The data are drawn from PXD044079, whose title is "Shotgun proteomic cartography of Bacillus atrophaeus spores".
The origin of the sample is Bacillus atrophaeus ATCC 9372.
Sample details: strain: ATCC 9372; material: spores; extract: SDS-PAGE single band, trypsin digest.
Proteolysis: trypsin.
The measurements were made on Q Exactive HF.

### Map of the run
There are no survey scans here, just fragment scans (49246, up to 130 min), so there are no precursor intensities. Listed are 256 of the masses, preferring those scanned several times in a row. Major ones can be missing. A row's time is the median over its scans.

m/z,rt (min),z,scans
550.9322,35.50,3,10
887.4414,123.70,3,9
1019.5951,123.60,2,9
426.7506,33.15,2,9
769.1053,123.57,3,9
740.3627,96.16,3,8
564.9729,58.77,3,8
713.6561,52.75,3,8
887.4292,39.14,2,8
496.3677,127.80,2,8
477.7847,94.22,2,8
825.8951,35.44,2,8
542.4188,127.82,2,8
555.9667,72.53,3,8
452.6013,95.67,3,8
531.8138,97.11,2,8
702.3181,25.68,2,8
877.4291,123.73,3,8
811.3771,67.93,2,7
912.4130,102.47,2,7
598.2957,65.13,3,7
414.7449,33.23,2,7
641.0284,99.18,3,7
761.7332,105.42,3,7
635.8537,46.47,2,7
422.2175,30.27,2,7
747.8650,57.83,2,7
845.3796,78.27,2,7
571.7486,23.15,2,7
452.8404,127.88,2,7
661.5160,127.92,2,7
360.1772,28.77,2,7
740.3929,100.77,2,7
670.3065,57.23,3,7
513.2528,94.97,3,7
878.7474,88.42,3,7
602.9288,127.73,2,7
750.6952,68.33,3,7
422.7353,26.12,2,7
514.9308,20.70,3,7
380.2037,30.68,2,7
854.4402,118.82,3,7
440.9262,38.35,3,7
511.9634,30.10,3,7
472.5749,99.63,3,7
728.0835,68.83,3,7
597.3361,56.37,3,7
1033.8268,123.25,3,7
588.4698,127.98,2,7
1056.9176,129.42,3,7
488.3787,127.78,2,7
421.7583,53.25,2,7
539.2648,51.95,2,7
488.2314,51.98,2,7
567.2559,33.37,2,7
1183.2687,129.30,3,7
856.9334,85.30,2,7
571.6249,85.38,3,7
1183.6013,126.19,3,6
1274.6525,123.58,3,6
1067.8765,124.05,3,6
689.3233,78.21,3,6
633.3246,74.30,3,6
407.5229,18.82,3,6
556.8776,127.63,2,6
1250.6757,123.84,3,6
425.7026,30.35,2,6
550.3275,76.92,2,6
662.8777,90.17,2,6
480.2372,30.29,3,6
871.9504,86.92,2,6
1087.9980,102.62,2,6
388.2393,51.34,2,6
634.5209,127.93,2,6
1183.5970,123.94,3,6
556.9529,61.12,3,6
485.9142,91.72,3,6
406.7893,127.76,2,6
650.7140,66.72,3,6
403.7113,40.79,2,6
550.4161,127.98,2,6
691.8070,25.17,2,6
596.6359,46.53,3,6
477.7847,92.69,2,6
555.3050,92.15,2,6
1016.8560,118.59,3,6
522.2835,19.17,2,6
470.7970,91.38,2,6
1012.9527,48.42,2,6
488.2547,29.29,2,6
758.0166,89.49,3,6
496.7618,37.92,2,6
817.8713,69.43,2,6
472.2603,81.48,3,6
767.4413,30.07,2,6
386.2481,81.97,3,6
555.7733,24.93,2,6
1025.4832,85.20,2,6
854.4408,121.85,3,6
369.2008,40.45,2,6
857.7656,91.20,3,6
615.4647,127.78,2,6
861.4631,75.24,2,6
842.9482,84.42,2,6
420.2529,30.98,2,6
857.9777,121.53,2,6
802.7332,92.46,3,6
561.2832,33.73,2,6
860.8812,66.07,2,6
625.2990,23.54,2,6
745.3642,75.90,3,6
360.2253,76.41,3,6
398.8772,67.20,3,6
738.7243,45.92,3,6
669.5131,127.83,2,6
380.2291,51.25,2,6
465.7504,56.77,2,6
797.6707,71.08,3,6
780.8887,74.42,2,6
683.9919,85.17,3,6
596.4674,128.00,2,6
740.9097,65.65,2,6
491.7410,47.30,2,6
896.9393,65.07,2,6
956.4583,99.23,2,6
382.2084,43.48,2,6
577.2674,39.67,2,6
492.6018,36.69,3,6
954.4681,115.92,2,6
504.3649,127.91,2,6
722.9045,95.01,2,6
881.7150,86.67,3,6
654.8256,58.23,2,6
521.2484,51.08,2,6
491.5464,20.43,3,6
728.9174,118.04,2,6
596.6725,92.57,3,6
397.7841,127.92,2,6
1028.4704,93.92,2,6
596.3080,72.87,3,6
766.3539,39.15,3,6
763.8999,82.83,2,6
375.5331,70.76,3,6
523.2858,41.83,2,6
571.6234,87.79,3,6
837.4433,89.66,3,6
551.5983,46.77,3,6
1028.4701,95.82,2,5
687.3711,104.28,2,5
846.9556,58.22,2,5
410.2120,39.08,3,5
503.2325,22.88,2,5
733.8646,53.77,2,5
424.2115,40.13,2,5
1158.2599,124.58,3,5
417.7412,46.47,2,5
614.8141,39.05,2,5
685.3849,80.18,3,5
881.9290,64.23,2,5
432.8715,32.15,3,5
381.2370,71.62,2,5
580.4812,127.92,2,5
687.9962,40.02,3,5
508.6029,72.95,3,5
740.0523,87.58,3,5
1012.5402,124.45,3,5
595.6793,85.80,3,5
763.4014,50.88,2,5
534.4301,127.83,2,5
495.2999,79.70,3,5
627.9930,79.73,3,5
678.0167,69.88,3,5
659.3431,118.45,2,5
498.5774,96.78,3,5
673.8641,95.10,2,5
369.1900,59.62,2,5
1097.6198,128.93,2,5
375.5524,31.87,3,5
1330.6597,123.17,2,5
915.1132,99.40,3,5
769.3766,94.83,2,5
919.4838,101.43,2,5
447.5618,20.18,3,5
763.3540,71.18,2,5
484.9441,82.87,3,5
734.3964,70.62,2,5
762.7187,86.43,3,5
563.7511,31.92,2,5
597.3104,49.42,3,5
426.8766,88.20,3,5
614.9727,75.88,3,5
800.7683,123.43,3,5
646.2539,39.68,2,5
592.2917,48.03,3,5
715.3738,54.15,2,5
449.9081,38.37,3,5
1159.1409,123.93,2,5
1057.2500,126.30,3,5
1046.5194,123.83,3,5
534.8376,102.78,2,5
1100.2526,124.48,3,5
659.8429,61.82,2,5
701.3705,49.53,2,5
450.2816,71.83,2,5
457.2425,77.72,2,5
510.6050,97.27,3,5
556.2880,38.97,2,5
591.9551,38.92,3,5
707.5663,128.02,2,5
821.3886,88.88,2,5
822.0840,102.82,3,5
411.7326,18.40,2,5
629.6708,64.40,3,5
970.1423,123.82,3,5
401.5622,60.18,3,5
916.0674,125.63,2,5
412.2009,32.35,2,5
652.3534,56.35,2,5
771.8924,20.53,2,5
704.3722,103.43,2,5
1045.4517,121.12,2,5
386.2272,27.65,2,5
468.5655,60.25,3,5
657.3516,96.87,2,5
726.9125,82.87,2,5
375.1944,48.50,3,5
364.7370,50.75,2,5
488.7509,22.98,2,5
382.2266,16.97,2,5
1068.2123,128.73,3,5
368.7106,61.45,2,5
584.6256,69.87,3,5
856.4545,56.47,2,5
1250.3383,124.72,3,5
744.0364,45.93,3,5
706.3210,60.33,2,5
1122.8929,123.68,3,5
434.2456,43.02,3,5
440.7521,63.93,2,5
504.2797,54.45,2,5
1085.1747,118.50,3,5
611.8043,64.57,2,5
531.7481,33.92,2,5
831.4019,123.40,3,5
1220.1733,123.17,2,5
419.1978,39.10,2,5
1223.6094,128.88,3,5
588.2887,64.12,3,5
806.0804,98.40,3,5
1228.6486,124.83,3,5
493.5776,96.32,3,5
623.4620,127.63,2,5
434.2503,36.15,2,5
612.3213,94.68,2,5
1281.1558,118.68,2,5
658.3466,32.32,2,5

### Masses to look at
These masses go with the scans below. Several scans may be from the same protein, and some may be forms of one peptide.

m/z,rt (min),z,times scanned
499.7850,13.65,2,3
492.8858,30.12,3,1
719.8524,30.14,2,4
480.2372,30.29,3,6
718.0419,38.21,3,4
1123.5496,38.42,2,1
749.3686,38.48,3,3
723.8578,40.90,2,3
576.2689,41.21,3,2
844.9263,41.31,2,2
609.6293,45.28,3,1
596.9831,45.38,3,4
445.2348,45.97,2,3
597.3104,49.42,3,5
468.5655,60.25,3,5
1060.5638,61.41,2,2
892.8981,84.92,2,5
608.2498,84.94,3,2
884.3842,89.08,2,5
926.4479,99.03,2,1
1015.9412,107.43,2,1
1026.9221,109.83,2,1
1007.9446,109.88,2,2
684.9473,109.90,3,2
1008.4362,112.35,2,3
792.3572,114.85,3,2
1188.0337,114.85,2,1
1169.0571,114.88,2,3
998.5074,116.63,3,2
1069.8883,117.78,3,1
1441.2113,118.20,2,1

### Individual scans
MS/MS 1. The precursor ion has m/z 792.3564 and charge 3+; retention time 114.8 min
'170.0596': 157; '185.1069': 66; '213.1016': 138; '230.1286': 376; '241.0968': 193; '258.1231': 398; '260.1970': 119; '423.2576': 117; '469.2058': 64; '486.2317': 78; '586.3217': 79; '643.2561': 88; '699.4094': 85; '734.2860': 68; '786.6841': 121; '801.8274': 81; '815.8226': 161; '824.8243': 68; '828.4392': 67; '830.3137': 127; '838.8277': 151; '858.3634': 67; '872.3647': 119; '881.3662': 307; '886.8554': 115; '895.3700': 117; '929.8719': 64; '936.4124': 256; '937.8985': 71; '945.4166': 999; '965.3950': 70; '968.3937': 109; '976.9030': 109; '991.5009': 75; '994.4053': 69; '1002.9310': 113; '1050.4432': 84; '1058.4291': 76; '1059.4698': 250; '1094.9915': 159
Putative peptide: WALDPANESQYAYELYYIK plus a calcium ion in place of two protons (+37.947 Da), site not determined
Assignment confidence: strong
From: Oligopeptide ABC transporter (Binding lipoprotein) (BATR1942_03350, A0ABM5LUU7)
Peak labels:
945.4166 → y15++
258.1231 → b2
230.1286 → a2
936.4124 → y15-H2O++
1059.4698 → y17++
1094.9915 → y18++
786.6841 → parent-NH3+++
260.1970 → y2
423.2576 → y3
1002.9310 → y16++
699.4094 → y5
586.3217 → y4
486.2317 → b4
991.5009 → y7
994.4053 → y16-NH3++
828.4392 → y6

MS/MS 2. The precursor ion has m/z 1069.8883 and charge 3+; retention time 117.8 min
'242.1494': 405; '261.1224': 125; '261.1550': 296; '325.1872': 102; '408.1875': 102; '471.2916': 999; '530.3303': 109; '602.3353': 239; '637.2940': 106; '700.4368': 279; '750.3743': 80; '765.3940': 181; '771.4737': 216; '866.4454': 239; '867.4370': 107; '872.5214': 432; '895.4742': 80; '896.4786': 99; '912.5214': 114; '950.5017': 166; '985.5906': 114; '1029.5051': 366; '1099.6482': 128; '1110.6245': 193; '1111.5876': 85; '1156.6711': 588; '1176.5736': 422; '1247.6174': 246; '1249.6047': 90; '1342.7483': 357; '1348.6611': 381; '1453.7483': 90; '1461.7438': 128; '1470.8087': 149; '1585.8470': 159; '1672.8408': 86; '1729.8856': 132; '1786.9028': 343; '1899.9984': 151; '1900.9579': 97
Putative peptide: TLKVELNNPTPYFTQLTAFYTYMPINK
Assignment confidence: strong
From: Oligopeptide ABC transporter (Binding lipoprotein) (BATR1942_03350, A0ABM5LUU7)
Peak labels:
471.2916 → y4
1176.5736 → y9
242.1494 → internal QL
1348.6611 → y11
1029.5051 → y8
261.1550 → y2
1247.6174 → y10
866.4454 → y7
602.3353 → y5
1110.6245 → b10
765.3940 → y6
1729.8856 → b15-NH3
1461.7438 → y12
261.1224 → internal PY
912.5214 → b8
637.2940 → internal PYFTQ
325.1872 → internal PIN
1672.8408 → y14-H2O
895.4742 → b8-NH3

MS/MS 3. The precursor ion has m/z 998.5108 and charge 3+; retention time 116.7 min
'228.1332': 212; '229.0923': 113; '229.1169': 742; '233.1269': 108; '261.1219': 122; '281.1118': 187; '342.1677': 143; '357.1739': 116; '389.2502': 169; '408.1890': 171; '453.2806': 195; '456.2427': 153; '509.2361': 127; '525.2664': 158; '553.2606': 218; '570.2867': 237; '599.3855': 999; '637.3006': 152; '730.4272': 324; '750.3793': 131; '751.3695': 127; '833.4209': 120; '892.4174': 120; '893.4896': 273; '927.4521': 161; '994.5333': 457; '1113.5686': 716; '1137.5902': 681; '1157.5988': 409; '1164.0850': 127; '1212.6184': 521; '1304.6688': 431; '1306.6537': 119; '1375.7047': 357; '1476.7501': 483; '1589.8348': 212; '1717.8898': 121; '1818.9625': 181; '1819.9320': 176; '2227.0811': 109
Putative peptide: VELNNPTPYFTQLTAFYTYMPINKK
Assignment confidence: very strong
From: Oligopeptide ABC transporter (Binding lipoprotein) (BATR1942_03350, A0ABM5LUU7)
Peak labels:
599.3855 → y5
229.1169 → b2
1113.5686 → y18++
1212.6184 → y20++
1476.7501 → y12
994.5333 → y8
1304.6688 → y10
1157.5988 → y9
1375.7047 → y11
730.4272 → y6
893.4896 → y7
570.2867 → b5
553.2606 → b5-NH3
228.1332 → internal LN
1589.8348 → y13
453.2806 → internal PINK
408.1890 → internal PYF
389.2502 → y3
456.2427 → b4
637.3006 → internal PYFTQ
750.3793 → b7-H2O
1164.0850 → y19++
509.2361 → internal TPYF
261.1219 → internal PY
1717.8898 → y14
357.1739 → internal ELN
229.0923 → internal NN
233.1269 → internal PY-CO

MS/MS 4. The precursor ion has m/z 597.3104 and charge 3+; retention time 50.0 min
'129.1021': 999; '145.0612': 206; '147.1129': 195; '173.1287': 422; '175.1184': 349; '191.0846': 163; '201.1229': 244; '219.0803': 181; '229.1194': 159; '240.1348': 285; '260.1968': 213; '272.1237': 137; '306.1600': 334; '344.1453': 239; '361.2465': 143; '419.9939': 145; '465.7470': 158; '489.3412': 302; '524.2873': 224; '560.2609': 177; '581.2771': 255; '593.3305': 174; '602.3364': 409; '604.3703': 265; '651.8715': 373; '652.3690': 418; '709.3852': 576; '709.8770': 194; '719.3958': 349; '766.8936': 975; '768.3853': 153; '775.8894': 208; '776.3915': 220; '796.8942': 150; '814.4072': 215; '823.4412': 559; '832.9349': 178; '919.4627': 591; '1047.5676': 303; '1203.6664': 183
Putative peptide: GSLDDVGVKAEN(+0.98)DKTLK
Assignment confidence: very strong
From: Oligopeptide ABC transporter (Binding lipoprotein) (BATR1942_03350, A0ABM5LUU7)
Peak labels:
129.1021 → y1-H2O
766.8936 → y14++
919.4627 → y8
709.3852 → y13++
823.4412 → y15++
173.1287 → internal SL-CO
652.3690 → y12++ M+1
602.3364 → y11++
651.8715 → y12++
719.3958 → y6
1047.5676 → y9
489.3412 → y4
240.1348 → b3-H2O
604.3703 → y5
201.1229 → internal SL
344.1453 → internal LDD
524.2873 → y9++
260.1968 → y2
145.0612 → b2
147.1129 → y1
1203.6664 → y11
593.3305 → y11-H2O++
229.1194 → internal LD
361.2465 → y3
272.1237 → internal DVG

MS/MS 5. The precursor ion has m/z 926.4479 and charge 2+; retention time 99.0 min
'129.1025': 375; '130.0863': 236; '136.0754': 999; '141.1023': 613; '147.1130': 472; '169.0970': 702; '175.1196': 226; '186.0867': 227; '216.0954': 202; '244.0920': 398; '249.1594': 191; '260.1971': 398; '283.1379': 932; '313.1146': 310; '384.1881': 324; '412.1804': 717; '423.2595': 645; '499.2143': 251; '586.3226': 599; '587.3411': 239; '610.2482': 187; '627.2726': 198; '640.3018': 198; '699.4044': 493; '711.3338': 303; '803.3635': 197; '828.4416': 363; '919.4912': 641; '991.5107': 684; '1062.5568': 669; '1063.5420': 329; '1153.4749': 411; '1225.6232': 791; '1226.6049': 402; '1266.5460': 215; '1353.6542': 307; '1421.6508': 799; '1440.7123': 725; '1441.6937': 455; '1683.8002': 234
Relative to scan 1, the neutral mass is about 523.17 Da lighter. Recurring here: scan 1's y2, y3, y4, y5, y6 and y7.
Putative peptide: PANESQYAYELYYIK
Assignment confidence: very strong
From: Oligopeptide ABC transporter (Binding lipoprotein) (BATR1942_03350, A0ABM5LUU7)
Peak labels:
136.0754 → imm(Y)
283.1379 → b3
1225.6232 → y9
1440.7123 → y11
412.1804 → b4
169.0970 → b2
991.5107 → y7
1062.5568 → y8
423.2595 → y3
141.1023 → a2
586.3226 → y4
699.4044 → y5
147.1130 → y1
1153.4749 → b10
244.0920 → internal NE
260.1971 → y2
129.1025 → y1-H2O
828.4416 → y6
384.1881 → a4
1353.6542 → y10
499.2143 → b5
130.0863 → y1-NH3
1683.8002 → y13
186.0867 → internal AN
1266.5460 → b11
216.0954 → internal SQ
627.2726 → b6
610.2482 → b6-NH3

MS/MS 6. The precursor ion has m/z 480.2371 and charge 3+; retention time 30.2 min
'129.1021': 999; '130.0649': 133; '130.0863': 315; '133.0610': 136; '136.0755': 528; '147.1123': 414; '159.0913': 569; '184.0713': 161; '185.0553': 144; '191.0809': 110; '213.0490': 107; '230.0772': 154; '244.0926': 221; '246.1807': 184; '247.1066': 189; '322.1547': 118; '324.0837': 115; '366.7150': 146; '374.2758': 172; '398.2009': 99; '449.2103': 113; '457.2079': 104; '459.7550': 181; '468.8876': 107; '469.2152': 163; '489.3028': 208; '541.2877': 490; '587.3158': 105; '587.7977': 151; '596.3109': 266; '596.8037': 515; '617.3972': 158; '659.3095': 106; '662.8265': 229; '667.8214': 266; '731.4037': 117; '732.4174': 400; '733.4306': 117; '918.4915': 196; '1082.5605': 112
Putative peptide: NDQYWDKDKVK
Assignment confidence: very strong
From: Oligopeptide ABC transporter (Binding lipoprotein) (BATR1942_03350, A0ABM5LUU7)
Peak labels:
129.1021 → y1-H2O
159.0913 → imm(W)
136.0755 → imm(Y)
596.8037 → y9-NH3++
541.2877 → y8++
147.1123 → y1
732.4174 → y6
130.0863 → y1-NH3
596.3109 → y9-H2O++
662.8265 → y10++
244.0926 → internal DQ
489.3028 → y4
246.1807 → y2
459.7550 → y7++
374.2758 → y3
617.3972 → y5
230.0772 → b2
366.7150 → y6++
213.0490 → b2-NH3

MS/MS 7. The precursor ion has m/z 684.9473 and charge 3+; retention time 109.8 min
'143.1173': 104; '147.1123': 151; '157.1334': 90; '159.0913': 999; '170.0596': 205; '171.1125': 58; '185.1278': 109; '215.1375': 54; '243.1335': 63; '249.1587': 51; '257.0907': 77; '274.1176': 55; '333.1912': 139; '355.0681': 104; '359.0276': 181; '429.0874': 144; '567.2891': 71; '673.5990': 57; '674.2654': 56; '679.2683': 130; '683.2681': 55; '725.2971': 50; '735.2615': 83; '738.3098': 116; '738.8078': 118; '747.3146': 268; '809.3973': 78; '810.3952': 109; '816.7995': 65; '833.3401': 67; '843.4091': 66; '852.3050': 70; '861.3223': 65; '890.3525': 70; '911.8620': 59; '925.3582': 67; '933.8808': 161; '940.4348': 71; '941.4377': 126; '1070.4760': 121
Putative peptide: WSNGDPVTAEDFEYAWK plus a calcium ion in place of two protons (+37.947 Da), site not determined
Assignment confidence: strong
From: Oligopeptide ABC transporter (Binding lipoprotein) (BATR1942_03350, A0ABM5LUU7)
Peak labels:
159.0913 → imm(W)
747.3146 → y12++
933.8808 → y16++
147.1123 → y1
333.1912 → y2
679.2683 → parent-NH3+++
738.8078 → y12-NH3++
738.3098 → b7-H2O
567.2891 → y4
890.3525 → y15++
833.3401 → y14++
925.3582 → y16-NH3++
843.4091 → y6
274.1176 → b2

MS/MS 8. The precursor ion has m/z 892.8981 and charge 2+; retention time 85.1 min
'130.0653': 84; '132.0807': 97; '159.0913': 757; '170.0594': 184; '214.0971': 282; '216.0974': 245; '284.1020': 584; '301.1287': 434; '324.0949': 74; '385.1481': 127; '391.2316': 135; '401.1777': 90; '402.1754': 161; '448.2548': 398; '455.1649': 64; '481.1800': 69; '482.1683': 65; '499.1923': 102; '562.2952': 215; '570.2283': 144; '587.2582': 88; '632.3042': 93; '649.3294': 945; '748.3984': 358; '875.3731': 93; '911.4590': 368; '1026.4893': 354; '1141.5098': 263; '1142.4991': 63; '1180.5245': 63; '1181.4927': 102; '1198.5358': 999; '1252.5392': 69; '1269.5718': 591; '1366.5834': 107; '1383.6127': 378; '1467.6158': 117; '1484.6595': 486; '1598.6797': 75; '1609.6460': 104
Putative peptide: WNTNAGDDYVSNGPFK
Assignment confidence: very strong
From: Oligopeptide ABC transporter (Binding lipoprotein) (BATR1942_03350, A0ABM5LUU7)
Peak labels:
1198.5358 → y11
649.3294 → y6
159.0913 → imm(W)
1269.5718 → y12
284.1020 → b2-NH3
1484.6595 → y14
301.1287 → b2
448.2548 → y4
1383.6127 → y13
911.4590 → y8
748.3984 → y7
1026.4893 → y9
1141.5098 → y10
216.0974 → internal NT
562.2952 → y5
402.1754 → b3
570.2283 → b5-NH3
391.2316 → y3
385.1481 → b3-NH3
1366.5834 → y13-NH3
499.1923 → b4-NH3
632.3042 → y6-NH3
401.1777 → internal NTNA
587.2582 → b5
1252.5392 → y12-NH3
1180.5245 → y11-H2O

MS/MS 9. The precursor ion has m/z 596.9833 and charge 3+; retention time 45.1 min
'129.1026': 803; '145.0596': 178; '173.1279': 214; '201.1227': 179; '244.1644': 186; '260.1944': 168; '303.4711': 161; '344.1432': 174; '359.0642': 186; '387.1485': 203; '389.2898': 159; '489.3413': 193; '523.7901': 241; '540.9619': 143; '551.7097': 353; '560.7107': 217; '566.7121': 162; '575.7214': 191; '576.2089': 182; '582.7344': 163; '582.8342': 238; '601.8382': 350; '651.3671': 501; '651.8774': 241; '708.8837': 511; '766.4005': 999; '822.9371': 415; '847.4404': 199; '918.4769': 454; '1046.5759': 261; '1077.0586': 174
Against scan 4, the neutral mass is about 0.98 Da lighter. The peaks in common include that scan's b2, y2 and y4. Moved by the same mass, divided by the ion's charge: that scan's y8 to 918.4769, y9 to 1046.5759, y9++ to 523.7901, y11++ to 601.8382, y12++ to 651.3671.
Putative peptide: GSLDDVGVKAENDKTLK
Assignment confidence: very strong
From: Oligopeptide ABC transporter (Binding lipoprotein) (BATR1942_03350, A0ABM5LUU7)
Peak labels:
766.4005 → y14++
129.1026 → y1-H2O
708.8837 → y13++
651.3671 → y12++
918.4769 → y8
822.9371 → y15++
601.8382 → y11++
1046.5759 → y9
523.7901 → y9++
173.1279 → internal SL-CO
387.1485 → internal DDVG
847.4404 → y7
489.3413 → y4
201.1227 → internal SL
145.0596 → b2
344.1432 → internal LDD
260.1944 → y2

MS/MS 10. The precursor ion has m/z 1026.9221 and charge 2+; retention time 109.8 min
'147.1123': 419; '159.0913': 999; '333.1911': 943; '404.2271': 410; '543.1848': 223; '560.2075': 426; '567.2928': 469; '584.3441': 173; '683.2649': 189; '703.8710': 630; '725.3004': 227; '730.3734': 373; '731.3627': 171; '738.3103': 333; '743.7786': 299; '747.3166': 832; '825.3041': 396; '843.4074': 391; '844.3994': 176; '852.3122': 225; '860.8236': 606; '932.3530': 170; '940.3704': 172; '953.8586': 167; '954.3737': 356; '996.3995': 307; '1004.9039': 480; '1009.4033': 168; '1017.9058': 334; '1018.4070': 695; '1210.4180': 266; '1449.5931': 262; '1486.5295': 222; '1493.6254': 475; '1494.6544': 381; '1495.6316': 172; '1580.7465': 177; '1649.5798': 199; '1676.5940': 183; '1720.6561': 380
Putative peptide: WSNGDPVTAEDFEYAWK with a potassium ion in place of a proton (+37.956 Da) (unlocalised)
Assignment confidence: weak
From: Oligopeptide ABC transporter (Binding lipoprotein) (BATR1942_03350, A0ABM5LUU7), if the peptide is right
Peak labels:
159.0913 → imm(W)
333.1911 → y2
747.3166 → y12++
1018.4070 → parent-NH3++
1493.6254 → y12
567.2928 → y4
560.2075 → b5
147.1123 → y1
404.2271 → y3
843.4074 → y6
1720.6561 → b15
1017.9058 → parent-H2O++
738.3103 → b7-H2O
996.3995 → y7
1210.4180 → b11
543.1848 → b5-NH3
1486.5295 → b13

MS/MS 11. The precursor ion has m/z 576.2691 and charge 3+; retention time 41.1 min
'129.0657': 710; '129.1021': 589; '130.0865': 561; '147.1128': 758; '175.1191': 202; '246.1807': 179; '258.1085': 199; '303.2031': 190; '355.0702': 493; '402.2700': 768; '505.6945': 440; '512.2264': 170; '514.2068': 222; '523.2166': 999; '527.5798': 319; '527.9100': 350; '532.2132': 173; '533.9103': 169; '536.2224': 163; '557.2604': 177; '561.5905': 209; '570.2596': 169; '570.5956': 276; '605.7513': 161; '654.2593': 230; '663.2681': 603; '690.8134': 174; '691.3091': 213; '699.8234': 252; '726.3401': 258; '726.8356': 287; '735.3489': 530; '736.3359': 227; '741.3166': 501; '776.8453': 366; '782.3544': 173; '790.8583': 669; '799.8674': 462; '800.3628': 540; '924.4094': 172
Putative peptide: GAEAANTGKGSLDDVGVK with a calcium ion in place of two protons (+37.947 Da); the site is not settled
Assignment confidence: weak
From: Oligopeptide ABC transporter (Binding lipoprotein) (BATR1942_03350, A0ABM5LUU7), if the peptide is right
Peak labels:
402.2700 → y4
147.1128 → y1
129.0657 → b2
663.2681 → b14++
129.1021 → y1-H2O
130.0865 → y1-NH3
800.3628 → y16++ M+1
735.3489 → y15++
741.3166 → b16++
799.8674 → y16++
726.8356 → y15-NH3++
570.5956 → parent-NH3+++
726.3401 → y15-H2O++
699.8234 → y14++
654.2593 → b14-H2O++
691.3091 → y14-NH3++
258.1085 → b3
303.2031 → y3
246.1807 → y2
557.2604 → y17+++
570.2596 → parent-H2O+++
605.7513 → b13++

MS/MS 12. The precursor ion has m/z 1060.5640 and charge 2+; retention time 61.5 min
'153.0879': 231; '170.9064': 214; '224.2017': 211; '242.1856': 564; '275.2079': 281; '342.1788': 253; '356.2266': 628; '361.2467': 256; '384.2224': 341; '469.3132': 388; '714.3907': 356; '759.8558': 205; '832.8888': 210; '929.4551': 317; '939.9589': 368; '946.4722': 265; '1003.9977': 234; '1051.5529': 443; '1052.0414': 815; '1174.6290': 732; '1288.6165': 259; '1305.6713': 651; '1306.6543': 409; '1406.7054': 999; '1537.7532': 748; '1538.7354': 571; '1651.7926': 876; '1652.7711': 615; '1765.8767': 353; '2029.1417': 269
Putative peptide: LKNINMTMINNTNTELKK
Assignment confidence: strong
From: Oligopeptide ABC transporter (Binding lipoprotein) (BATR1942_03350, A0ABM5LUU7)
Peak labels:
1406.7054 → y12
1651.7926 → y14
1052.0414 → parent-NH3++
1537.7532 → y13
1174.6290 → y10
1305.6713 → y11
356.2266 → b3
242.1856 → b2
1051.5529 → parent-H2O++
469.3132 → b4
939.9589 → y16++
714.3907 → b6
929.4551 → b8-NH3
275.2079 → y2
946.4722 → b8
1003.9977 → y17++

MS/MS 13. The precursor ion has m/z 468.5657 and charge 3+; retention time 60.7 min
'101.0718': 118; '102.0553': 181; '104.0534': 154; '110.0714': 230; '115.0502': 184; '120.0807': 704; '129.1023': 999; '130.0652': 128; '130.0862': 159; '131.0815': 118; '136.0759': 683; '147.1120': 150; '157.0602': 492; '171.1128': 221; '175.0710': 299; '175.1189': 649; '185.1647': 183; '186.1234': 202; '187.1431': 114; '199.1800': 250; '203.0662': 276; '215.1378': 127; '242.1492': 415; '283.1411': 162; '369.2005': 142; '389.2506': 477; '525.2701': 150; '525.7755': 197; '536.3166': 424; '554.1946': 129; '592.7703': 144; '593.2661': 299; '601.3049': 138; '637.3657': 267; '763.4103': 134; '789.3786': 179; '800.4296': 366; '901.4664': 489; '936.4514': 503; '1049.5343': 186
Putative peptide: SDDGKTYTFTIR
Assignment confidence: very strong
From: Oligopeptide ABC transporter (Binding lipoprotein) (BATR1942_03350, A0ABM5LUU7)
Peak labels:
120.0807 → imm(F)
136.0759 → imm(Y)
175.1189 → y1
389.2506 → y3
536.3166 → y4
800.4296 → y6
175.0710 → a2
203.0662 → b2
637.3657 → y5
186.1234 → y3-H2O++
215.1378 → internal TI
187.1431 → internal TI-CO
Probable second peptide in the scan: LGAIIFNNEEKR, 3+, precursor 468.59. Ions: b2 171.1128, b3 242.1492, y6 789.3786, y7 936.4514, y8 1049.5343

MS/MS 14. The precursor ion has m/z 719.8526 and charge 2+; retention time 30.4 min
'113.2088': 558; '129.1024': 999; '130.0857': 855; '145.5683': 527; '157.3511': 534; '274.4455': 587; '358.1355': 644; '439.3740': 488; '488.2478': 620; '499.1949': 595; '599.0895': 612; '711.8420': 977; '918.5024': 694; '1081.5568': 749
Putative peptide: NDQYWDKDKVK
Assignment confidence: weak
From: Oligopeptide ABC transporter (Binding lipoprotein) (BATR1942_03350, A0ABM5LUU7), if the peptide is right
Peak labels:
129.1024 → y1-H2O
130.0857 → y1-NH3
1081.5568 → y8
918.5024 → y7
358.1355 → b3

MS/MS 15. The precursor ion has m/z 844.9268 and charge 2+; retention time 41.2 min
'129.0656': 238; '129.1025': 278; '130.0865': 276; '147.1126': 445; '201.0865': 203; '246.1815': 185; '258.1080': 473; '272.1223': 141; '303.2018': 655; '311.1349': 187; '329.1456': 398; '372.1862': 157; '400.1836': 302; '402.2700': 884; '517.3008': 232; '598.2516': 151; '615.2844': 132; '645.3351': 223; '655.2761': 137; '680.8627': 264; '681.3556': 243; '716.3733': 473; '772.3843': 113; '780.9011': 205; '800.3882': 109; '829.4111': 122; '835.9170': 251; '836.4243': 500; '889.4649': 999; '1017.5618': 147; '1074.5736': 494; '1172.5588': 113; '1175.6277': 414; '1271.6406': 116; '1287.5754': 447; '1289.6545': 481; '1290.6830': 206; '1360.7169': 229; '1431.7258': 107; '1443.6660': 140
Putative peptide: GAEAANTGKGSLDDVGVK
Assignment confidence: very strong
From: Oligopeptide ABC transporter (Binding lipoprotein) (BATR1942_03350, A0ABM5LUU7)
Peak labels:
889.4649 → y9
402.2700 → y4
303.2018 → y3
836.4243 → parent-NH3++
1074.5736 → y11
1289.6545 → y13
258.1080 → b3
716.3733 → y15++
1287.5754 → b14
147.1126 → y1
1175.6277 → y12
329.1456 → b4
400.1836 → b5
129.1025 → y1-H2O
130.0865 → y1-NH3
680.8627 → y14++
835.9170 → parent-H2O++
129.0656 → b2
517.3008 → y5
1360.7169 → y14
645.3351 → y13++
780.9011 → y16++
201.0865 → internal AE
311.1349 → b4-H2O
246.1815 → y2
372.1862 → a5
598.2516 → b7-NH3
1017.5618 → y10
272.1223 → internal AEA
1443.6660 → b16
655.2761 → b8-NH3
615.2844 → b7
1271.6406 → y13-H2O
1172.5588 → b13
772.3843 → y16-NH3++
800.3882 → b9
1431.7258 → y15

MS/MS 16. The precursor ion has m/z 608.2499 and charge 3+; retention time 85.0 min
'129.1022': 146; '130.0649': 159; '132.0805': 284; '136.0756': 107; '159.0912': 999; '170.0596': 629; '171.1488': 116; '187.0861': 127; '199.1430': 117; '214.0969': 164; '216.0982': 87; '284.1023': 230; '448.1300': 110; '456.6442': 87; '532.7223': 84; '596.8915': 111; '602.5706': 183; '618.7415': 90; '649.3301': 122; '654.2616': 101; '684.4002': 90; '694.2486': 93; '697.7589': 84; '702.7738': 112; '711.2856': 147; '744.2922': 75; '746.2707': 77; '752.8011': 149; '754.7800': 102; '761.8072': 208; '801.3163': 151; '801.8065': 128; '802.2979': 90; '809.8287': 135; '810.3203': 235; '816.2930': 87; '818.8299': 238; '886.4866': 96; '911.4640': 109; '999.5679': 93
Putative peptide: WNTNAGDDYVSNGPFK and a calcium ion in place of two protons (+37.947 Da), position not fixed by the fragments
Assignment confidence: strong
From: Oligopeptide ABC transporter (Binding lipoprotein) (BATR1942_03350, A0ABM5LUU7)
Peak labels:
159.0912 → imm(W)
818.8299 → y15++
810.3203 → y15-NH3++
284.1023 → b2-NH3
761.8072 → y14++
602.5706 → parent-NH3+++
752.8011 → y14-H2O++
711.2856 → y13++
129.1022 → y1-H2O
809.8287 → y15-H2O++
649.3301 → y6
702.7738 → y13-NH3++
911.4640 → y8
136.0756 → imm(Y)
654.2616 → y12++
618.7415 → y11++
216.0982 → internal NT
532.7223 → y9++

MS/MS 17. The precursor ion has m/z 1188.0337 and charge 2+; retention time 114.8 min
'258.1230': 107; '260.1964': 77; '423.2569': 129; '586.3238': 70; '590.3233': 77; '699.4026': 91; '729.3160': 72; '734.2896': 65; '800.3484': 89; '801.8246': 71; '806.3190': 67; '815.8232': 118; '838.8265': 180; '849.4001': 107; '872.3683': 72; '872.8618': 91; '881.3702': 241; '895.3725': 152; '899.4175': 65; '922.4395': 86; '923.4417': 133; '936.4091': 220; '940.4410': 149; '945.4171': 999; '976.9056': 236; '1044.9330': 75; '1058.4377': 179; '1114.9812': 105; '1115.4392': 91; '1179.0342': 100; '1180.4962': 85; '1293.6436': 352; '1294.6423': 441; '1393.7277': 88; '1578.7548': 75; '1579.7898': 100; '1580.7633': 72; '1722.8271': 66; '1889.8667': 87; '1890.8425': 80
Putative peptide: no confident match

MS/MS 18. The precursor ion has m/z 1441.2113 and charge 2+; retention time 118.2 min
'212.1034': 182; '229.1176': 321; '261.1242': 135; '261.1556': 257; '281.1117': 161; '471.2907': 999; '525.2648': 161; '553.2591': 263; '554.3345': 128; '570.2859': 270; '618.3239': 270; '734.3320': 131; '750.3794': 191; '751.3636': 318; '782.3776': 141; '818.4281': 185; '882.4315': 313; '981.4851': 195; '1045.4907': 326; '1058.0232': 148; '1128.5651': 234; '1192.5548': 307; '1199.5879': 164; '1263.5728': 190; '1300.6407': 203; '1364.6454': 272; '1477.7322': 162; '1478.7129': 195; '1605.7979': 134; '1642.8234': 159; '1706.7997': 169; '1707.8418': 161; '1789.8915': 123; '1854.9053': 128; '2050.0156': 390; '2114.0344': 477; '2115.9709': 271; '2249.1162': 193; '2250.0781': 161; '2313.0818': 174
Against scan 3, the neutral mass is about 112.10 Da lighter. The peaks in common include that scan's b2 and b5. Shifted by that mass: that scan's y6 to 618.3239 (y5 here), y8 to 882.4315 (y7 here), y9 to 1045.4907 (y8 here), y10 to 1192.5548 (y9 here), y12 to 1364.6454 (y11 here).
Putative peptide: VELNNPTPYFTQLTAFYTYM(+15.99)PINK
Assignment confidence: very strong
From: Oligopeptide ABC transporter (Binding lipoprotein) (BATR1942_03350, A0ABM5LUU7)
Peak labels:
471.2907 → y4
2114.0344 → y17
2050.0156 → y17-CH4SO
1045.4907 → y8
229.1176 → b2
751.3636 → b7-NH3
882.4315 → y7
1192.5548 → y9
1364.6454 → y11
570.2859 → b5
618.3239 → y5
553.2591 → b5-NH3
261.1556 → y2
1128.5651 → y9-CH4SO
750.3794 → b7-H2O
212.1034 → internal NP
1477.7322 → y12
261.1242 → internal PY
1605.7979 → y13

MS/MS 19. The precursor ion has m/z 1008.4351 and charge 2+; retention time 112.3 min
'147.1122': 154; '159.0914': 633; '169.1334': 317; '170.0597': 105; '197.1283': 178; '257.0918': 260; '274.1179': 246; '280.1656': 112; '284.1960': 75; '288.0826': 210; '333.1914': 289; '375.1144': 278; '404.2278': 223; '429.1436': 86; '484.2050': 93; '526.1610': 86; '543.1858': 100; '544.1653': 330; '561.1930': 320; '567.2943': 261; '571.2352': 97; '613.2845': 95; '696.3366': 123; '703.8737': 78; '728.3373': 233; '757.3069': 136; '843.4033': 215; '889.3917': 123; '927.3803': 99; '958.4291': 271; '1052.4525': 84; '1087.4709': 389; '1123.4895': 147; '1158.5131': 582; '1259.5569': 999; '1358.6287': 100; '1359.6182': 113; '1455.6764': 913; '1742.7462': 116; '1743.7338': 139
Relative to scan 7, the neutral mass is about 36.96 Da lighter. Shared peaks include scan 7's b2, y1, y2, y4 and y6.
Putative peptide: WSN(+0.98)GDPVTAEDFEYAWK
Assignment confidence: strong
From: Oligopeptide ABC transporter (Binding lipoprotein) (BATR1942_03350, A0ABM5LUU7)
Peak labels:
1259.5569 → y10
1455.6764 → y12
159.0914 → imm(W)
1158.5131 → y9
1087.4709 → y8
544.1653 → b5-NH3
561.1930 → b5
169.1334 → internal PV-CO
333.1914 → y2
375.1144 → internal SN(+0.98)GD
958.4291 → y7
567.2943 → y4
274.1179 → b2
728.3373 → y12++
404.2278 → y3
843.4033 → y6
288.0826 → internal N(+0.98)GD
197.1283 → internal PV
147.1122 → y1
757.3069 → b7
696.3366 → y5
1742.7462 → y15
1358.6287 → y11
543.1858 → b5-H2O
613.2845 → internal PVTAED
429.1436 → b4-NH3

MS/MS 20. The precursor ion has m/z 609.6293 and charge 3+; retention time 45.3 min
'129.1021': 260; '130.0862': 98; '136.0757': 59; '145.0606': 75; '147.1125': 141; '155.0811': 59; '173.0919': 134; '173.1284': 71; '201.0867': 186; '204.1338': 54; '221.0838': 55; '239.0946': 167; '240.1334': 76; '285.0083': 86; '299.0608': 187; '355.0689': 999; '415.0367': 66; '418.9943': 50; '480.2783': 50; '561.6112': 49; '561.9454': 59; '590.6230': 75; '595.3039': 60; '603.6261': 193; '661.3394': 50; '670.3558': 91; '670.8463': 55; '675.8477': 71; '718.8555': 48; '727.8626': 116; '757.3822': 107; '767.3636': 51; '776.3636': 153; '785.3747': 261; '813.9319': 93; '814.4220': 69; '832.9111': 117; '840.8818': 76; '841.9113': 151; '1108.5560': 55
Putative peptide: GSLDDVGVKAENDKTLK with a calcium ion in place of two protons (+37.947 Da) (unlocalised)
Assignment confidence: weak
From: Oligopeptide ABC transporter (Binding lipoprotein) (BATR1942_03350, A0ABM5LUU7), if the peptide is right
Peak labels:
785.3747 → y14++
129.1021 → y1-H2O
603.6261 → parent-H2O+++
776.3636 → y14-H2O++
841.9113 → y15++
147.1125 → y1
832.9111 → y15-H2O++
727.8626 → y13++
130.0862 → y1-NH3
670.3558 → y12++
840.8818 → b16++
240.1334 → b3-H2O
145.0606 → b2
590.6230 → y16+++
561.9454 → y15+++ M+1
661.3394 → y12-H2O++
561.6112 → y15+++
718.8555 → y13-H2O++

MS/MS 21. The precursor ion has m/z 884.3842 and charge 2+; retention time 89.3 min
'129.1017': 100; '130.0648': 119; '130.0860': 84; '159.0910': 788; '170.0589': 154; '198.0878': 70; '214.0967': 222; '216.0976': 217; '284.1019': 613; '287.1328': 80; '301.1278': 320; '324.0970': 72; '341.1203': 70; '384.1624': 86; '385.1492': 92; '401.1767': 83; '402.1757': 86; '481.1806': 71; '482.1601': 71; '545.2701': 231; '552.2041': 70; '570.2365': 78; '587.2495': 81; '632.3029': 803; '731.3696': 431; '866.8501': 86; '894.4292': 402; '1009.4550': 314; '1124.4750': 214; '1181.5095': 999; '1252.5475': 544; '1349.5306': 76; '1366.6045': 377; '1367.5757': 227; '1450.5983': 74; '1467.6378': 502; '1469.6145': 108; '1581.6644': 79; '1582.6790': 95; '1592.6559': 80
Relative to scan 8, the neutral mass is about 17.03 Da lighter. Shared peaks include that scan's b2, b3 and b5. Shifted by that mass: that scan's y5 to 545.2701, y6 to 632.3029, y7 to 731.3696, y8 to 894.4292, y9 to 1009.4550.
Putative peptide: WNTNAGDDYVSN(-17.03)GPFK
Assignment confidence: moderate
From: Oligopeptide ABC transporter (Binding lipoprotein) (BATR1942_03350, A0ABM5LUU7), if the peptide is right
Peak labels:
1181.5095 → y11
632.3029 → y6
159.0910 → imm(W)
284.1019 → b2-NH3
1252.5475 → y12
1467.6378 → y14
731.3696 → y7
894.4292 → y8
1366.6045 → y13
301.1278 → b2
1009.4550 → y9
545.2701 → y5
216.0976 → internal NT
1124.4750 → y10
129.1017 → y1-H2O
1582.6790 → y15 M+1
385.1492 → b3-NH3
384.1624 → b3-H2O
402.1757 → b3
130.0860 → y1-NH3
401.1767 → internal NTNA
587.2495 → b5
287.1328 → internal TNA
1581.6644 → y15
570.2365 → b5-NH3
1450.5983 → y14-NH3
198.0878 → internal NT-H2O

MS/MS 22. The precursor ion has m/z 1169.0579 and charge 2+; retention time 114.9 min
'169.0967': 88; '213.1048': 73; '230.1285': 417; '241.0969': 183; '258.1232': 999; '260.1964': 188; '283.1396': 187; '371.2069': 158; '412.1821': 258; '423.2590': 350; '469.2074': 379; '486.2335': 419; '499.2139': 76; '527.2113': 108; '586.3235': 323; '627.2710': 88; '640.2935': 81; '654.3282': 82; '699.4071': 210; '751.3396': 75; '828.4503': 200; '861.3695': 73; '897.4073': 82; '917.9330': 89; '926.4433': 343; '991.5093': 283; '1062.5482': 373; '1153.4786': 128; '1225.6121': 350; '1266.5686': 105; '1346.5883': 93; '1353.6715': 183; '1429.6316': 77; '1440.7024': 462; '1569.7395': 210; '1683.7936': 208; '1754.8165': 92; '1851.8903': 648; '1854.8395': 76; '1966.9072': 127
Compared with scan 1, the neutral mass is about 37.95 Da lighter. Shared peaks include scan 1's b2, b4, y2, y3, y4, y5, y6 and y7. Shifted by that mass, divided by the ion's charge: scan 1's y15++ to 926.4433.
Putative peptide: WALDPANESQYAYELYYIK
Assignment confidence: very strong
From: Oligopeptide ABC transporter (Binding lipoprotein) (BATR1942_03350, A0ABM5LUU7)
Peak labels:
258.1232 → b2
1851.8903 → y15
1440.7024 → y11
486.2335 → b4
230.1285 → a2
1062.5482 → y8
1225.6121 → y9
423.2590 → y3
926.4433 → y15++
586.3235 → y4
991.5093 → y7
412.1821 → internal PANE
1569.7395 → y12
699.4071 → y5
1683.7936 → y13
828.4503 → y6
260.1964 → y2
283.1396 → internal PAN
1353.6715 → y10
371.2069 → b3
1966.9072 → y16
527.2113 → internal YAYE
1346.5883 → b12
1754.8165 → y14
917.9330 → y15-NH3++
169.0967 → internal PA
627.2710 → internal PANESQ
654.3282 → b6
897.4073 → b8
499.2139 → internal PANES
751.3396 → b7-NH3

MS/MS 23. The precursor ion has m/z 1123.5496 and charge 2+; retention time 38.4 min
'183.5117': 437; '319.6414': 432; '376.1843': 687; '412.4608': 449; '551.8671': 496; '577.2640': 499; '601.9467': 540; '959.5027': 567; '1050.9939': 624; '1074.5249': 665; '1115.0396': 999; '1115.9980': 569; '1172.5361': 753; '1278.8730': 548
Relative to scan 15, this peptide measures about 557.25 Da heavier. Recurring here: that scan's b13. Shifted by that mass: that scan's y4 to 959.5027 (y9 here), y5 to 1074.5249 (y10 here).
Putative peptide: GAEAANTGKGSLDDVGVKAENDK
Assignment confidence: weak
From: Oligopeptide ABC transporter (Binding lipoprotein) (BATR1942_03350, A0ABM5LUU7), if the peptide is right
Peak labels:
1115.0396 → parent-NH3++
1172.5361 → b13
376.1843 → y3
1074.5249 → y10
1050.9939 → y21-NH3++
959.5027 → y9

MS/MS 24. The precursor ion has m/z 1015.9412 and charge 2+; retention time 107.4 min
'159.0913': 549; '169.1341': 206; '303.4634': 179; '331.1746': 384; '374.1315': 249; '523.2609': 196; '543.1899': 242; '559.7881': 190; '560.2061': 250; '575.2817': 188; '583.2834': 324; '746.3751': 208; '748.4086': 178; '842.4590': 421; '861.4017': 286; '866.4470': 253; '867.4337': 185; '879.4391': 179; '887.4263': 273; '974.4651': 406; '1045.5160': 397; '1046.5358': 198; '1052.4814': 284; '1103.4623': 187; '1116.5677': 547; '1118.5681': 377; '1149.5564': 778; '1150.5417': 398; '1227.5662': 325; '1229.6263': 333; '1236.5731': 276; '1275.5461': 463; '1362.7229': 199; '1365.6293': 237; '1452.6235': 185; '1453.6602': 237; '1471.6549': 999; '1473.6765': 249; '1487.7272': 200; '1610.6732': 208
Putative peptide: WSNGDPVTAEDFEYAW(+15.99)K
Assignment confidence: very weak
From: Oligopeptide ABC transporter (Binding lipoprotein) (BATR1942_03350, A0ABM5LUU7), if the peptide is right
Peak labels:
1471.6549 → y12
159.0913 → imm(W)
1275.5461 → y10
331.1746 → y2-H2O
583.2834 → y4
560.2061 → b5
1453.6602 → y12-H2O
1103.4623 → y8

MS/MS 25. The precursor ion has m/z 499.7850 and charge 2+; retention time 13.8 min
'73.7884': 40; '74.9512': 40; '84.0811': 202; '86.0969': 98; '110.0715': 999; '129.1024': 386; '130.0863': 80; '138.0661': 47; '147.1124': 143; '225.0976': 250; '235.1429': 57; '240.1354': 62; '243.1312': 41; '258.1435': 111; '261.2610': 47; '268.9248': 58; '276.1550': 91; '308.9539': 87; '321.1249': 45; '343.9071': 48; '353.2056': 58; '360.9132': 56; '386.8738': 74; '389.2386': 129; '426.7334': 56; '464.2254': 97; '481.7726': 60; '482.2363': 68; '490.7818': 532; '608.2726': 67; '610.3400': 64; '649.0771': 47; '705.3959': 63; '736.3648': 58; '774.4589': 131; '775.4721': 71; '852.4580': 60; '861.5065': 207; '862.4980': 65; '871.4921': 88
Putative peptide: HSGSIKLEK
Assignment confidence: very strong
From: Oligopeptide ABC transporter (Binding lipoprotein) (BATR1942_03350, A0ABM5LUU7)
Peak labels:
110.0715 → imm(H)
490.7818 → parent-H2O++
129.1024 → y1-H2O
225.0976 → b2
861.5065 → y8
84.0811 → imm(K-NH3)
147.1124 → y1
389.2386 → y3
258.1435 → y2-H2O
86.0969 → imm(L/I)
464.2254 → b5-H2O
276.1550 → y2
130.0863 → y1-NH3
482.2363 → b5
610.3400 → b6
705.3959 → b7-H2O
852.4580 → b8
353.2056 → b7-H2O++
426.7334 → b8++

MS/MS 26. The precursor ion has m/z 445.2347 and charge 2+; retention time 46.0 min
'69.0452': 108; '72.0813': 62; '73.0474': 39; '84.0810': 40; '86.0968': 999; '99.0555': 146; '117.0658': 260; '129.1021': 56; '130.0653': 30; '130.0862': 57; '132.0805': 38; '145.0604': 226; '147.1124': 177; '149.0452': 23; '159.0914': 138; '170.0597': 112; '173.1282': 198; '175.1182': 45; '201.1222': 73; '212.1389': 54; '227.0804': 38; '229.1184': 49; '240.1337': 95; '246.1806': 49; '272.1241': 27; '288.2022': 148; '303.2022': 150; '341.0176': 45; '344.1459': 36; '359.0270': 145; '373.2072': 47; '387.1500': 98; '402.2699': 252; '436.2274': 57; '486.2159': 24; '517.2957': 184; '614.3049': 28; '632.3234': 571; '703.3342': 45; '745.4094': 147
Against scan 15, this peptide measures about 799.38 Da lighter. Recurring here: that scan's y1, y2, y3, y4 and y5.
Putative peptide: GSLDDVGVK
Assignment confidence: very strong
From: Oligopeptide ABC transporter (Binding lipoprotein) (BATR1942_03350, A0ABM5LUU7)
Peak labels:
86.0968 → imm(L/I)
632.3234 → y6
117.0658 → a2
402.2699 → y4
145.0604 → b2
173.1282 → internal SL-CO
517.2957 → y5
147.1124 → y1
303.2022 → y3
745.4094 → y7
387.1500 → internal DDVG
240.1337 → b3-H2O
201.1222 → internal SL
72.0813 → imm(V)
436.2274 → parent-H2O++
130.0862 → y1-NH3
129.1021 → y1-H2O
229.1184 → internal LD
246.1806 → y2
373.2072 → y7++
84.0810 → imm(K-NH3)
344.1459 → internal LDD
272.1241 → internal DVG

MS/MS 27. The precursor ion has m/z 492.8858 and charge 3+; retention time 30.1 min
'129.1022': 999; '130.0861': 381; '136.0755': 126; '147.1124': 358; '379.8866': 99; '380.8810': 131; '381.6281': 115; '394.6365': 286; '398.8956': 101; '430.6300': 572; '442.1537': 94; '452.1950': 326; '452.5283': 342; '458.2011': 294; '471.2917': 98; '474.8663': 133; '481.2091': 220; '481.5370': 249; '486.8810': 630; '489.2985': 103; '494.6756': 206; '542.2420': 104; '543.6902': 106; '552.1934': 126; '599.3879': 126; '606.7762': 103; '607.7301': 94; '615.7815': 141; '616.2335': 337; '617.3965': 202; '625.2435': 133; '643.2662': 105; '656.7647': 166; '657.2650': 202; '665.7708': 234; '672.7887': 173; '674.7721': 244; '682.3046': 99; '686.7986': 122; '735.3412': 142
Compared with scan 6, this peptide measures about 37.95 Da heavier. Recurring here: that scan's y1, y4 and y5.
Putative peptide: NDQYWDKDKVK with a calcium ion in place of two protons (+37.947 Da); the site is not settled
Assignment confidence: strong
From: Oligopeptide ABC transporter (Binding lipoprotein) (BATR1942_03350, A0ABM5LUU7)
Peak labels:
129.1022 → y1-H2O
486.8810 → parent-H2O+++
130.0861 → y1-NH3
147.1124 → y1
616.2335 → b9++
665.7708 → b10++
494.6756 → b7++
657.2650 → b10-H2O++ M+1
617.3965 → y5
656.7647 → b10-H2O++
136.0755 → imm(Y)
552.1934 → b8++
599.3879 → y5-H2O
489.2985 → y4
471.2917 → y4-H2O

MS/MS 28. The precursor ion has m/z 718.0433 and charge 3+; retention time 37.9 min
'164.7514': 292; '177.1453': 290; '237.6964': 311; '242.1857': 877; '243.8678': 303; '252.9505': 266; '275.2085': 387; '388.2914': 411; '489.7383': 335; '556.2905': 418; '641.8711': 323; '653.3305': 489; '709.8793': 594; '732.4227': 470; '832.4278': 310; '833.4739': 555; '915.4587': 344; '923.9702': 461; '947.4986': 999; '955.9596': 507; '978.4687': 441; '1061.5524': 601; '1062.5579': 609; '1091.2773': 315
Compared with scan 12, the neutral mass is about 31.99 Da heavier. The peaks in common include scan 12's b2 and y2. Moved by the same mass, divided by the ion's charge: that scan's b8 to 978.4687, y16++ to 955.9596.
Putative peptide: LKNINM(+15.99)TM(+15.99)INNTNTELKK
Assignment confidence: strong
From: Oligopeptide ABC transporter (Binding lipoprotein) (BATR1942_03350, A0ABM5LUU7)
Peak labels:
947.4986 → y8
242.1857 → b2
1062.5579 → y9 M+1
1061.5524 → y9
833.4739 → y7
955.9596 → y16++
732.4227 → y6
923.9702 → y16-CH4SO++
978.4687 → b8
388.2914 → y3
275.2085 → y2
489.7383 → b8++

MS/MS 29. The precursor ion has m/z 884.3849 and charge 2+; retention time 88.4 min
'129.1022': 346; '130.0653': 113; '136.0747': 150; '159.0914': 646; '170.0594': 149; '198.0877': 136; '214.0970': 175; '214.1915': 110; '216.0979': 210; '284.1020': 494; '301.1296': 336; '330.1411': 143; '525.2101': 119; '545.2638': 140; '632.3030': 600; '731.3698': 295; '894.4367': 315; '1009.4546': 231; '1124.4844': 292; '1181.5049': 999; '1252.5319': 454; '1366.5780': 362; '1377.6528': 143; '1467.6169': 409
Compared with scan 8, the neutral mass is about 17.03 Da lighter. Shared peaks include that scan's b2. Moved by the same mass: scan 8's y5 to 545.2638, y6 to 632.3030, y7 to 731.3698, y8 to 894.4367, y9 to 1009.4546.
Putative peptide: WNTNAGDDYVSN(-17.03)GPFK
Assignment confidence: moderate
From: Oligopeptide ABC transporter (Binding lipoprotein) (BATR1942_03350, A0ABM5LUU7), if the peptide is right
Peak labels:
1181.5049 → y11
159.0914 → imm(W)
632.3030 → y6
284.1020 → b2-NH3
1252.5319 → y12
1467.6169 → y14
1366.5780 → y13
129.1022 → y1-H2O
301.1296 → b2
894.4367 → y8
731.3698 → y7
1124.4844 → y10
1009.4546 → y9
216.0979 → internal NT
136.0747 → imm(Y)
330.1411 → internal NTN
545.2638 → y5
198.0877 → internal NT-H2O

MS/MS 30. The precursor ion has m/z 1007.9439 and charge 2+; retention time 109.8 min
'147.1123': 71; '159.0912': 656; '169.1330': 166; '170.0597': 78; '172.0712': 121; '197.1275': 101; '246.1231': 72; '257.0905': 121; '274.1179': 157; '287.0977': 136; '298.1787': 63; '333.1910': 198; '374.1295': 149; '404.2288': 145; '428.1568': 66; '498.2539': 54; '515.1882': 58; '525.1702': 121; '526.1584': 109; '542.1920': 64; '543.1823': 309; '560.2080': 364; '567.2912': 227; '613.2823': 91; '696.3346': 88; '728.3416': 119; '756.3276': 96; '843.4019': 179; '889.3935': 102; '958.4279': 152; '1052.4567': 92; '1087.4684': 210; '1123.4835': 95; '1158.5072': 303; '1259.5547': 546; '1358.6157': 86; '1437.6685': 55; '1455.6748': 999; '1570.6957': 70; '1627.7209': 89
Relative to scan 19, the neutral mass is about 0.98 Da lighter. Shared peaks include scan 19's y6, y7, y8, y9, y10, y11, y12 and y12++. Moved by the same mass: that scan's b5 to 560.2080, b7 to 756.3276.
Putative peptide: WSNGDPVTAEDFEYAWK
Assignment confidence: very strong
From: Oligopeptide ABC transporter (Binding lipoprotein) (BATR1942_03350, A0ABM5LUU7)
Peak labels:
1455.6748 → y12
159.0912 → imm(W)
1259.5547 → y10
560.2080 → b5
543.1823 → b5-NH3
1158.5072 → y9
567.2912 → y4
1087.4684 → y8
333.1910 → y2
843.4019 → y6
169.1330 → internal PV-CO
274.1179 → b2
958.4279 → y7
374.1295 → internal SNGD
404.2288 → y3
287.0977 → internal NGD
172.0712 → internal NG
728.3416 → y12++
197.1275 → internal PV
756.3276 → b7
613.2823 → internal PVTAED
1627.7209 → y14
696.3346 → y5
1358.6157 → y11
246.1231 → a2
147.1123 → y1
1570.6957 → y13
428.1568 → b4-NH3
1437.6685 → y12-H2O
498.2539 → internal PVTAE

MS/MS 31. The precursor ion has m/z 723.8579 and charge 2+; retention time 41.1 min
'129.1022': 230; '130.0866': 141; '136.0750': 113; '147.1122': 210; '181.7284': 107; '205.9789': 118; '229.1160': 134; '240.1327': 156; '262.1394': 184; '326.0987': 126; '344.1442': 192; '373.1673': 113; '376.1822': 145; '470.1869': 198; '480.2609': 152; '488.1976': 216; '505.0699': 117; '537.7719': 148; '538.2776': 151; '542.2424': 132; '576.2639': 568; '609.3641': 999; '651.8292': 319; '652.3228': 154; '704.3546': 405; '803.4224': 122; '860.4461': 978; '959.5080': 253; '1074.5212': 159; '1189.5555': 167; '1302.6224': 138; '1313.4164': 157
Compared with scan 9, the neutral mass is about 342.23 Da lighter. Shifted by that mass, divided by the ion's charge: that scan's y4 to 147.1122 (y1 here), y8 to 576.2639 (y5 here), y9 to 704.3546 (y6 here), y12++ to 480.2609 (y9++ here), y13++ to 537.7719 (y10++ here).
Putative peptide: GSLDDVGVKAENDK
Assignment confidence: very strong
From: Oligopeptide ABC transporter (Binding lipoprotein) (BATR1942_03350, A0ABM5LUU7)
Peak labels:
860.4461 → y8
576.2639 → y5
704.3546 → y6
651.8292 → y12++
959.5080 → y9
129.1022 → y1-H2O
488.1976 → b5
147.1122 → y1
470.1869 → b5-H2O
344.1442 → internal LDD
262.1394 → y2
1189.5555 → y11
1074.5212 → y10
240.1327 → b3-H2O
480.2609 → y9++
538.2776 → y10++ M+1
537.7719 → y10++
376.1822 → y3
130.0866 → y1-NH3
229.1160 → internal LD
803.4224 → y7
373.1673 → b4

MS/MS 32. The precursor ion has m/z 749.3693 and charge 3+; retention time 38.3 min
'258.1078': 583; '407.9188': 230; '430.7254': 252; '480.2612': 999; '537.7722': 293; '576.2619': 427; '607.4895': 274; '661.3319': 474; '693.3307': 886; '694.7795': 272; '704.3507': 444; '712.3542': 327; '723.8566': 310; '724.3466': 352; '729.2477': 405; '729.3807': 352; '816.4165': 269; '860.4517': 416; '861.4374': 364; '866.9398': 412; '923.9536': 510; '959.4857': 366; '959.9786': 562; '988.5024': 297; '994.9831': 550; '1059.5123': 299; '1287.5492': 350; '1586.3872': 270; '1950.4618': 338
Compared with scan 15, the neutral mass is about 557.25 Da heavier. Shared peaks include scan 15's b3. Shifted by that mass, divided by the ion's charge: scan 15's y1 to 704.3507 (y6 here), y3 to 860.4517 (y8 here), y13++ to 923.9536 (y18++ here), y14++ to 959.4857 (y19++ here), y15++ to 994.9831 (y20++ here).
Putative peptide: GAEAANTGKGSLDDVGVKAENDK
Assignment confidence: very strong
From: Oligopeptide ABC transporter (Binding lipoprotein) (BATR1942_03350, A0ABM5LUU7)
Peak labels:
480.2612 → y9++
258.1078 → b3
994.9831 → y20++
923.9536 → y18++
704.3507 → y6
576.2619 → y5
860.4517 → y8
866.9398 → y17++
959.4857 → y19++
723.8566 → y14++
1059.5123 → y21++
537.7722 → y10++
816.4165 → y16++
430.7254 → y8++

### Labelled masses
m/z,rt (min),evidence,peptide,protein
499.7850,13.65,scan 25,HSGSIKLEK,Oligopeptide ABC transporter (Binding lipoprotein) (A0ABM5LUU7)
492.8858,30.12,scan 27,"NDQYWDKDKVK plus a calcium ion in place of two protons (+37.947 Da), site not determined",Oligopeptide ABC transporter (Binding lipoprotein) (A0ABM5LUU7)
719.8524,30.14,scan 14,NDQYWDKDKVK (uncertain),"Oligopeptide ABC transporter (Binding lipoprotein) (A0ABM5LUU7), if the peptide is right"
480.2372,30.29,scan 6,NDQYWDKDKVK,Oligopeptide ABC transporter (Binding lipoprotein) (A0ABM5LUU7)
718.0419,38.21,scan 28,LKNINM(+15.99)TM(+15.99)INNTNTELKK,Oligopeptide ABC transporter (Binding lipoprotein) (A0ABM5LUU7)
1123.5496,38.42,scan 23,GAEAANTGKGSLDDVGVKAENDK (uncertain),"Oligopeptide ABC transporter (Binding lipoprotein) (A0ABM5LUU7), if the peptide is right"
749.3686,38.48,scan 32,GAEAANTGKGSLDDVGVKAENDK,Oligopeptide ABC transporter (Binding lipoprotein) (A0ABM5LUU7)
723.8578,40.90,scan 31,GSLDDVGVKAENDK,Oligopeptide ABC transporter (Binding lipoprotein) (A0ABM5LUU7)
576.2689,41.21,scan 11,GAEAANTGKGSLDDVGVK with a calcium ion in place of two protons (+37.947 Da) (unlocalised) (only a guess),"Oligopeptide ABC transporter (Binding lipoprotein) (A0ABM5LUU7), if the peptide is right"
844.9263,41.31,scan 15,GAEAANTGKGSLDDVGVK,Oligopeptide ABC transporter (Binding lipoprotein) (A0ABM5LUU7)
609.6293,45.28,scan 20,GSLDDVGVKAENDKTLK + a calcium ion in place of two protons (+37.947 Da) (site open) (only a guess),"Oligopeptide ABC transporter (Binding lipoprotein) (A0ABM5LUU7), if the peptide is right"
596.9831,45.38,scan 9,GSLDDVGVKAENDKTLK,Oligopeptide ABC transporter (Binding lipoprotein) (A0ABM5LUU7)
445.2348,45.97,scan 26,GSLDDVGVK,Oligopeptide ABC transporter (Binding lipoprotein) (A0ABM5LUU7)
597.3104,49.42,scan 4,GSLDDVGVKAEN(+0.98)DKTLK,Oligopeptide ABC transporter (Binding lipoprotein) (A0ABM5LUU7)
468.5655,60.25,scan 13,SDDGKTYTFTIR,Oligopeptide ABC transporter (Binding lipoprotein) (A0ABM5LUU7)
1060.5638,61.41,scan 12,LKNINMTMINNTNTELKK,Oligopeptide ABC transporter (Binding lipoprotein) (A0ABM5LUU7)
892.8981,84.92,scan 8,WNTNAGDDYVSNGPFK,Oligopeptide ABC transporter (Binding lipoprotein) (A0ABM5LUU7)
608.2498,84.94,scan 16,"WNTNAGDDYVSNGPFK and a calcium ion in place of two protons (+37.947 Da), position not fixed by the fragments",Oligopeptide ABC transporter (Binding lipoprotein) (A0ABM5LUU7)
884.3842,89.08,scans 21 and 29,WNTNAGDDYVSN(-17.03)GPFK (uncertain),"Oligopeptide ABC transporter (Binding lipoprotein) (A0ABM5LUU7), if the peptide is right"
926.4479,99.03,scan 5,PANESQYAYELYYIK,Oligopeptide ABC transporter (Binding lipoprotein) (A0ABM5LUU7)
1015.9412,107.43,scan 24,WSNGDPVTAEDFEYAW(+15.99)K (only a guess),"Oligopeptide ABC transporter (Binding lipoprotein) (A0ABM5LUU7), if the peptide is right"
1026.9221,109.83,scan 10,"WSNGDPVTAEDFEYAWK, carrying a potassium ion in place of a proton (+37.956 Da) at an undetermined site (only a guess)","Oligopeptide ABC transporter (Binding lipoprotein) (A0ABM5LUU7), if the peptide is right"
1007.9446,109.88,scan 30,WSNGDPVTAEDFEYAWK,Oligopeptide ABC transporter (Binding lipoprotein) (A0ABM5LUU7)
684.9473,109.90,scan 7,"WSNGDPVTAEDFEYAWK and a calcium ion in place of two protons (+37.947 Da), position not fixed by the fragments",Oligopeptide ABC transporter (Binding lipoprotein) (A0ABM5LUU7)
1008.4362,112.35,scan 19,WSN(+0.98)GDPVTAEDFEYAWK,Oligopeptide ABC transporter (Binding lipoprotein) (A0ABM5LUU7)
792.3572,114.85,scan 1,WALDPANESQYAYELYYIK with a calcium ion in place of two protons (+37.947 Da) (unlocalised),Oligopeptide ABC transporter (Binding lipoprotein) (A0ABM5LUU7)
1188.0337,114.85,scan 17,unknown,-
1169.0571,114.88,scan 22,WALDPANESQYAYELYYIK,Oligopeptide ABC transporter (Binding lipoprotein) (A0ABM5LUU7)
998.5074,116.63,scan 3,VELNNPTPYFTQLTAFYTYMPINKK,Oligopeptide ABC transporter (Binding lipoprotein) (A0ABM5LUU7)
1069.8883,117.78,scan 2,TLKVELNNPTPYFTQLTAFYTYMPINK,Oligopeptide ABC transporter (Binding lipoprotein) (A0ABM5LUU7)
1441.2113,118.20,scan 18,VELNNPTPYFTQLTAFYTYM(+15.99)PINK,Oligopeptide ABC transporter (Binding lipoprotein) (A0ABM5LUU7)

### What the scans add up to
- Scans 1, 2, 3, 4, 5, 6, 7, 8, 9, 12, 13, 15, 16, 18, 19, 22, 25, 26, 27, 28, 30, 31 and 32: 16 peptides of Oligopeptide ABC transporter (Binding lipoprotein) (BATR1942_03350, A0ABM5LUU7). These scans cover residues 94-105, 110-196, 204-219 and 225-262 of its 545 residues. Scans 10, 11, 14, 20, 21, 23, 24 and 29 may belong here too.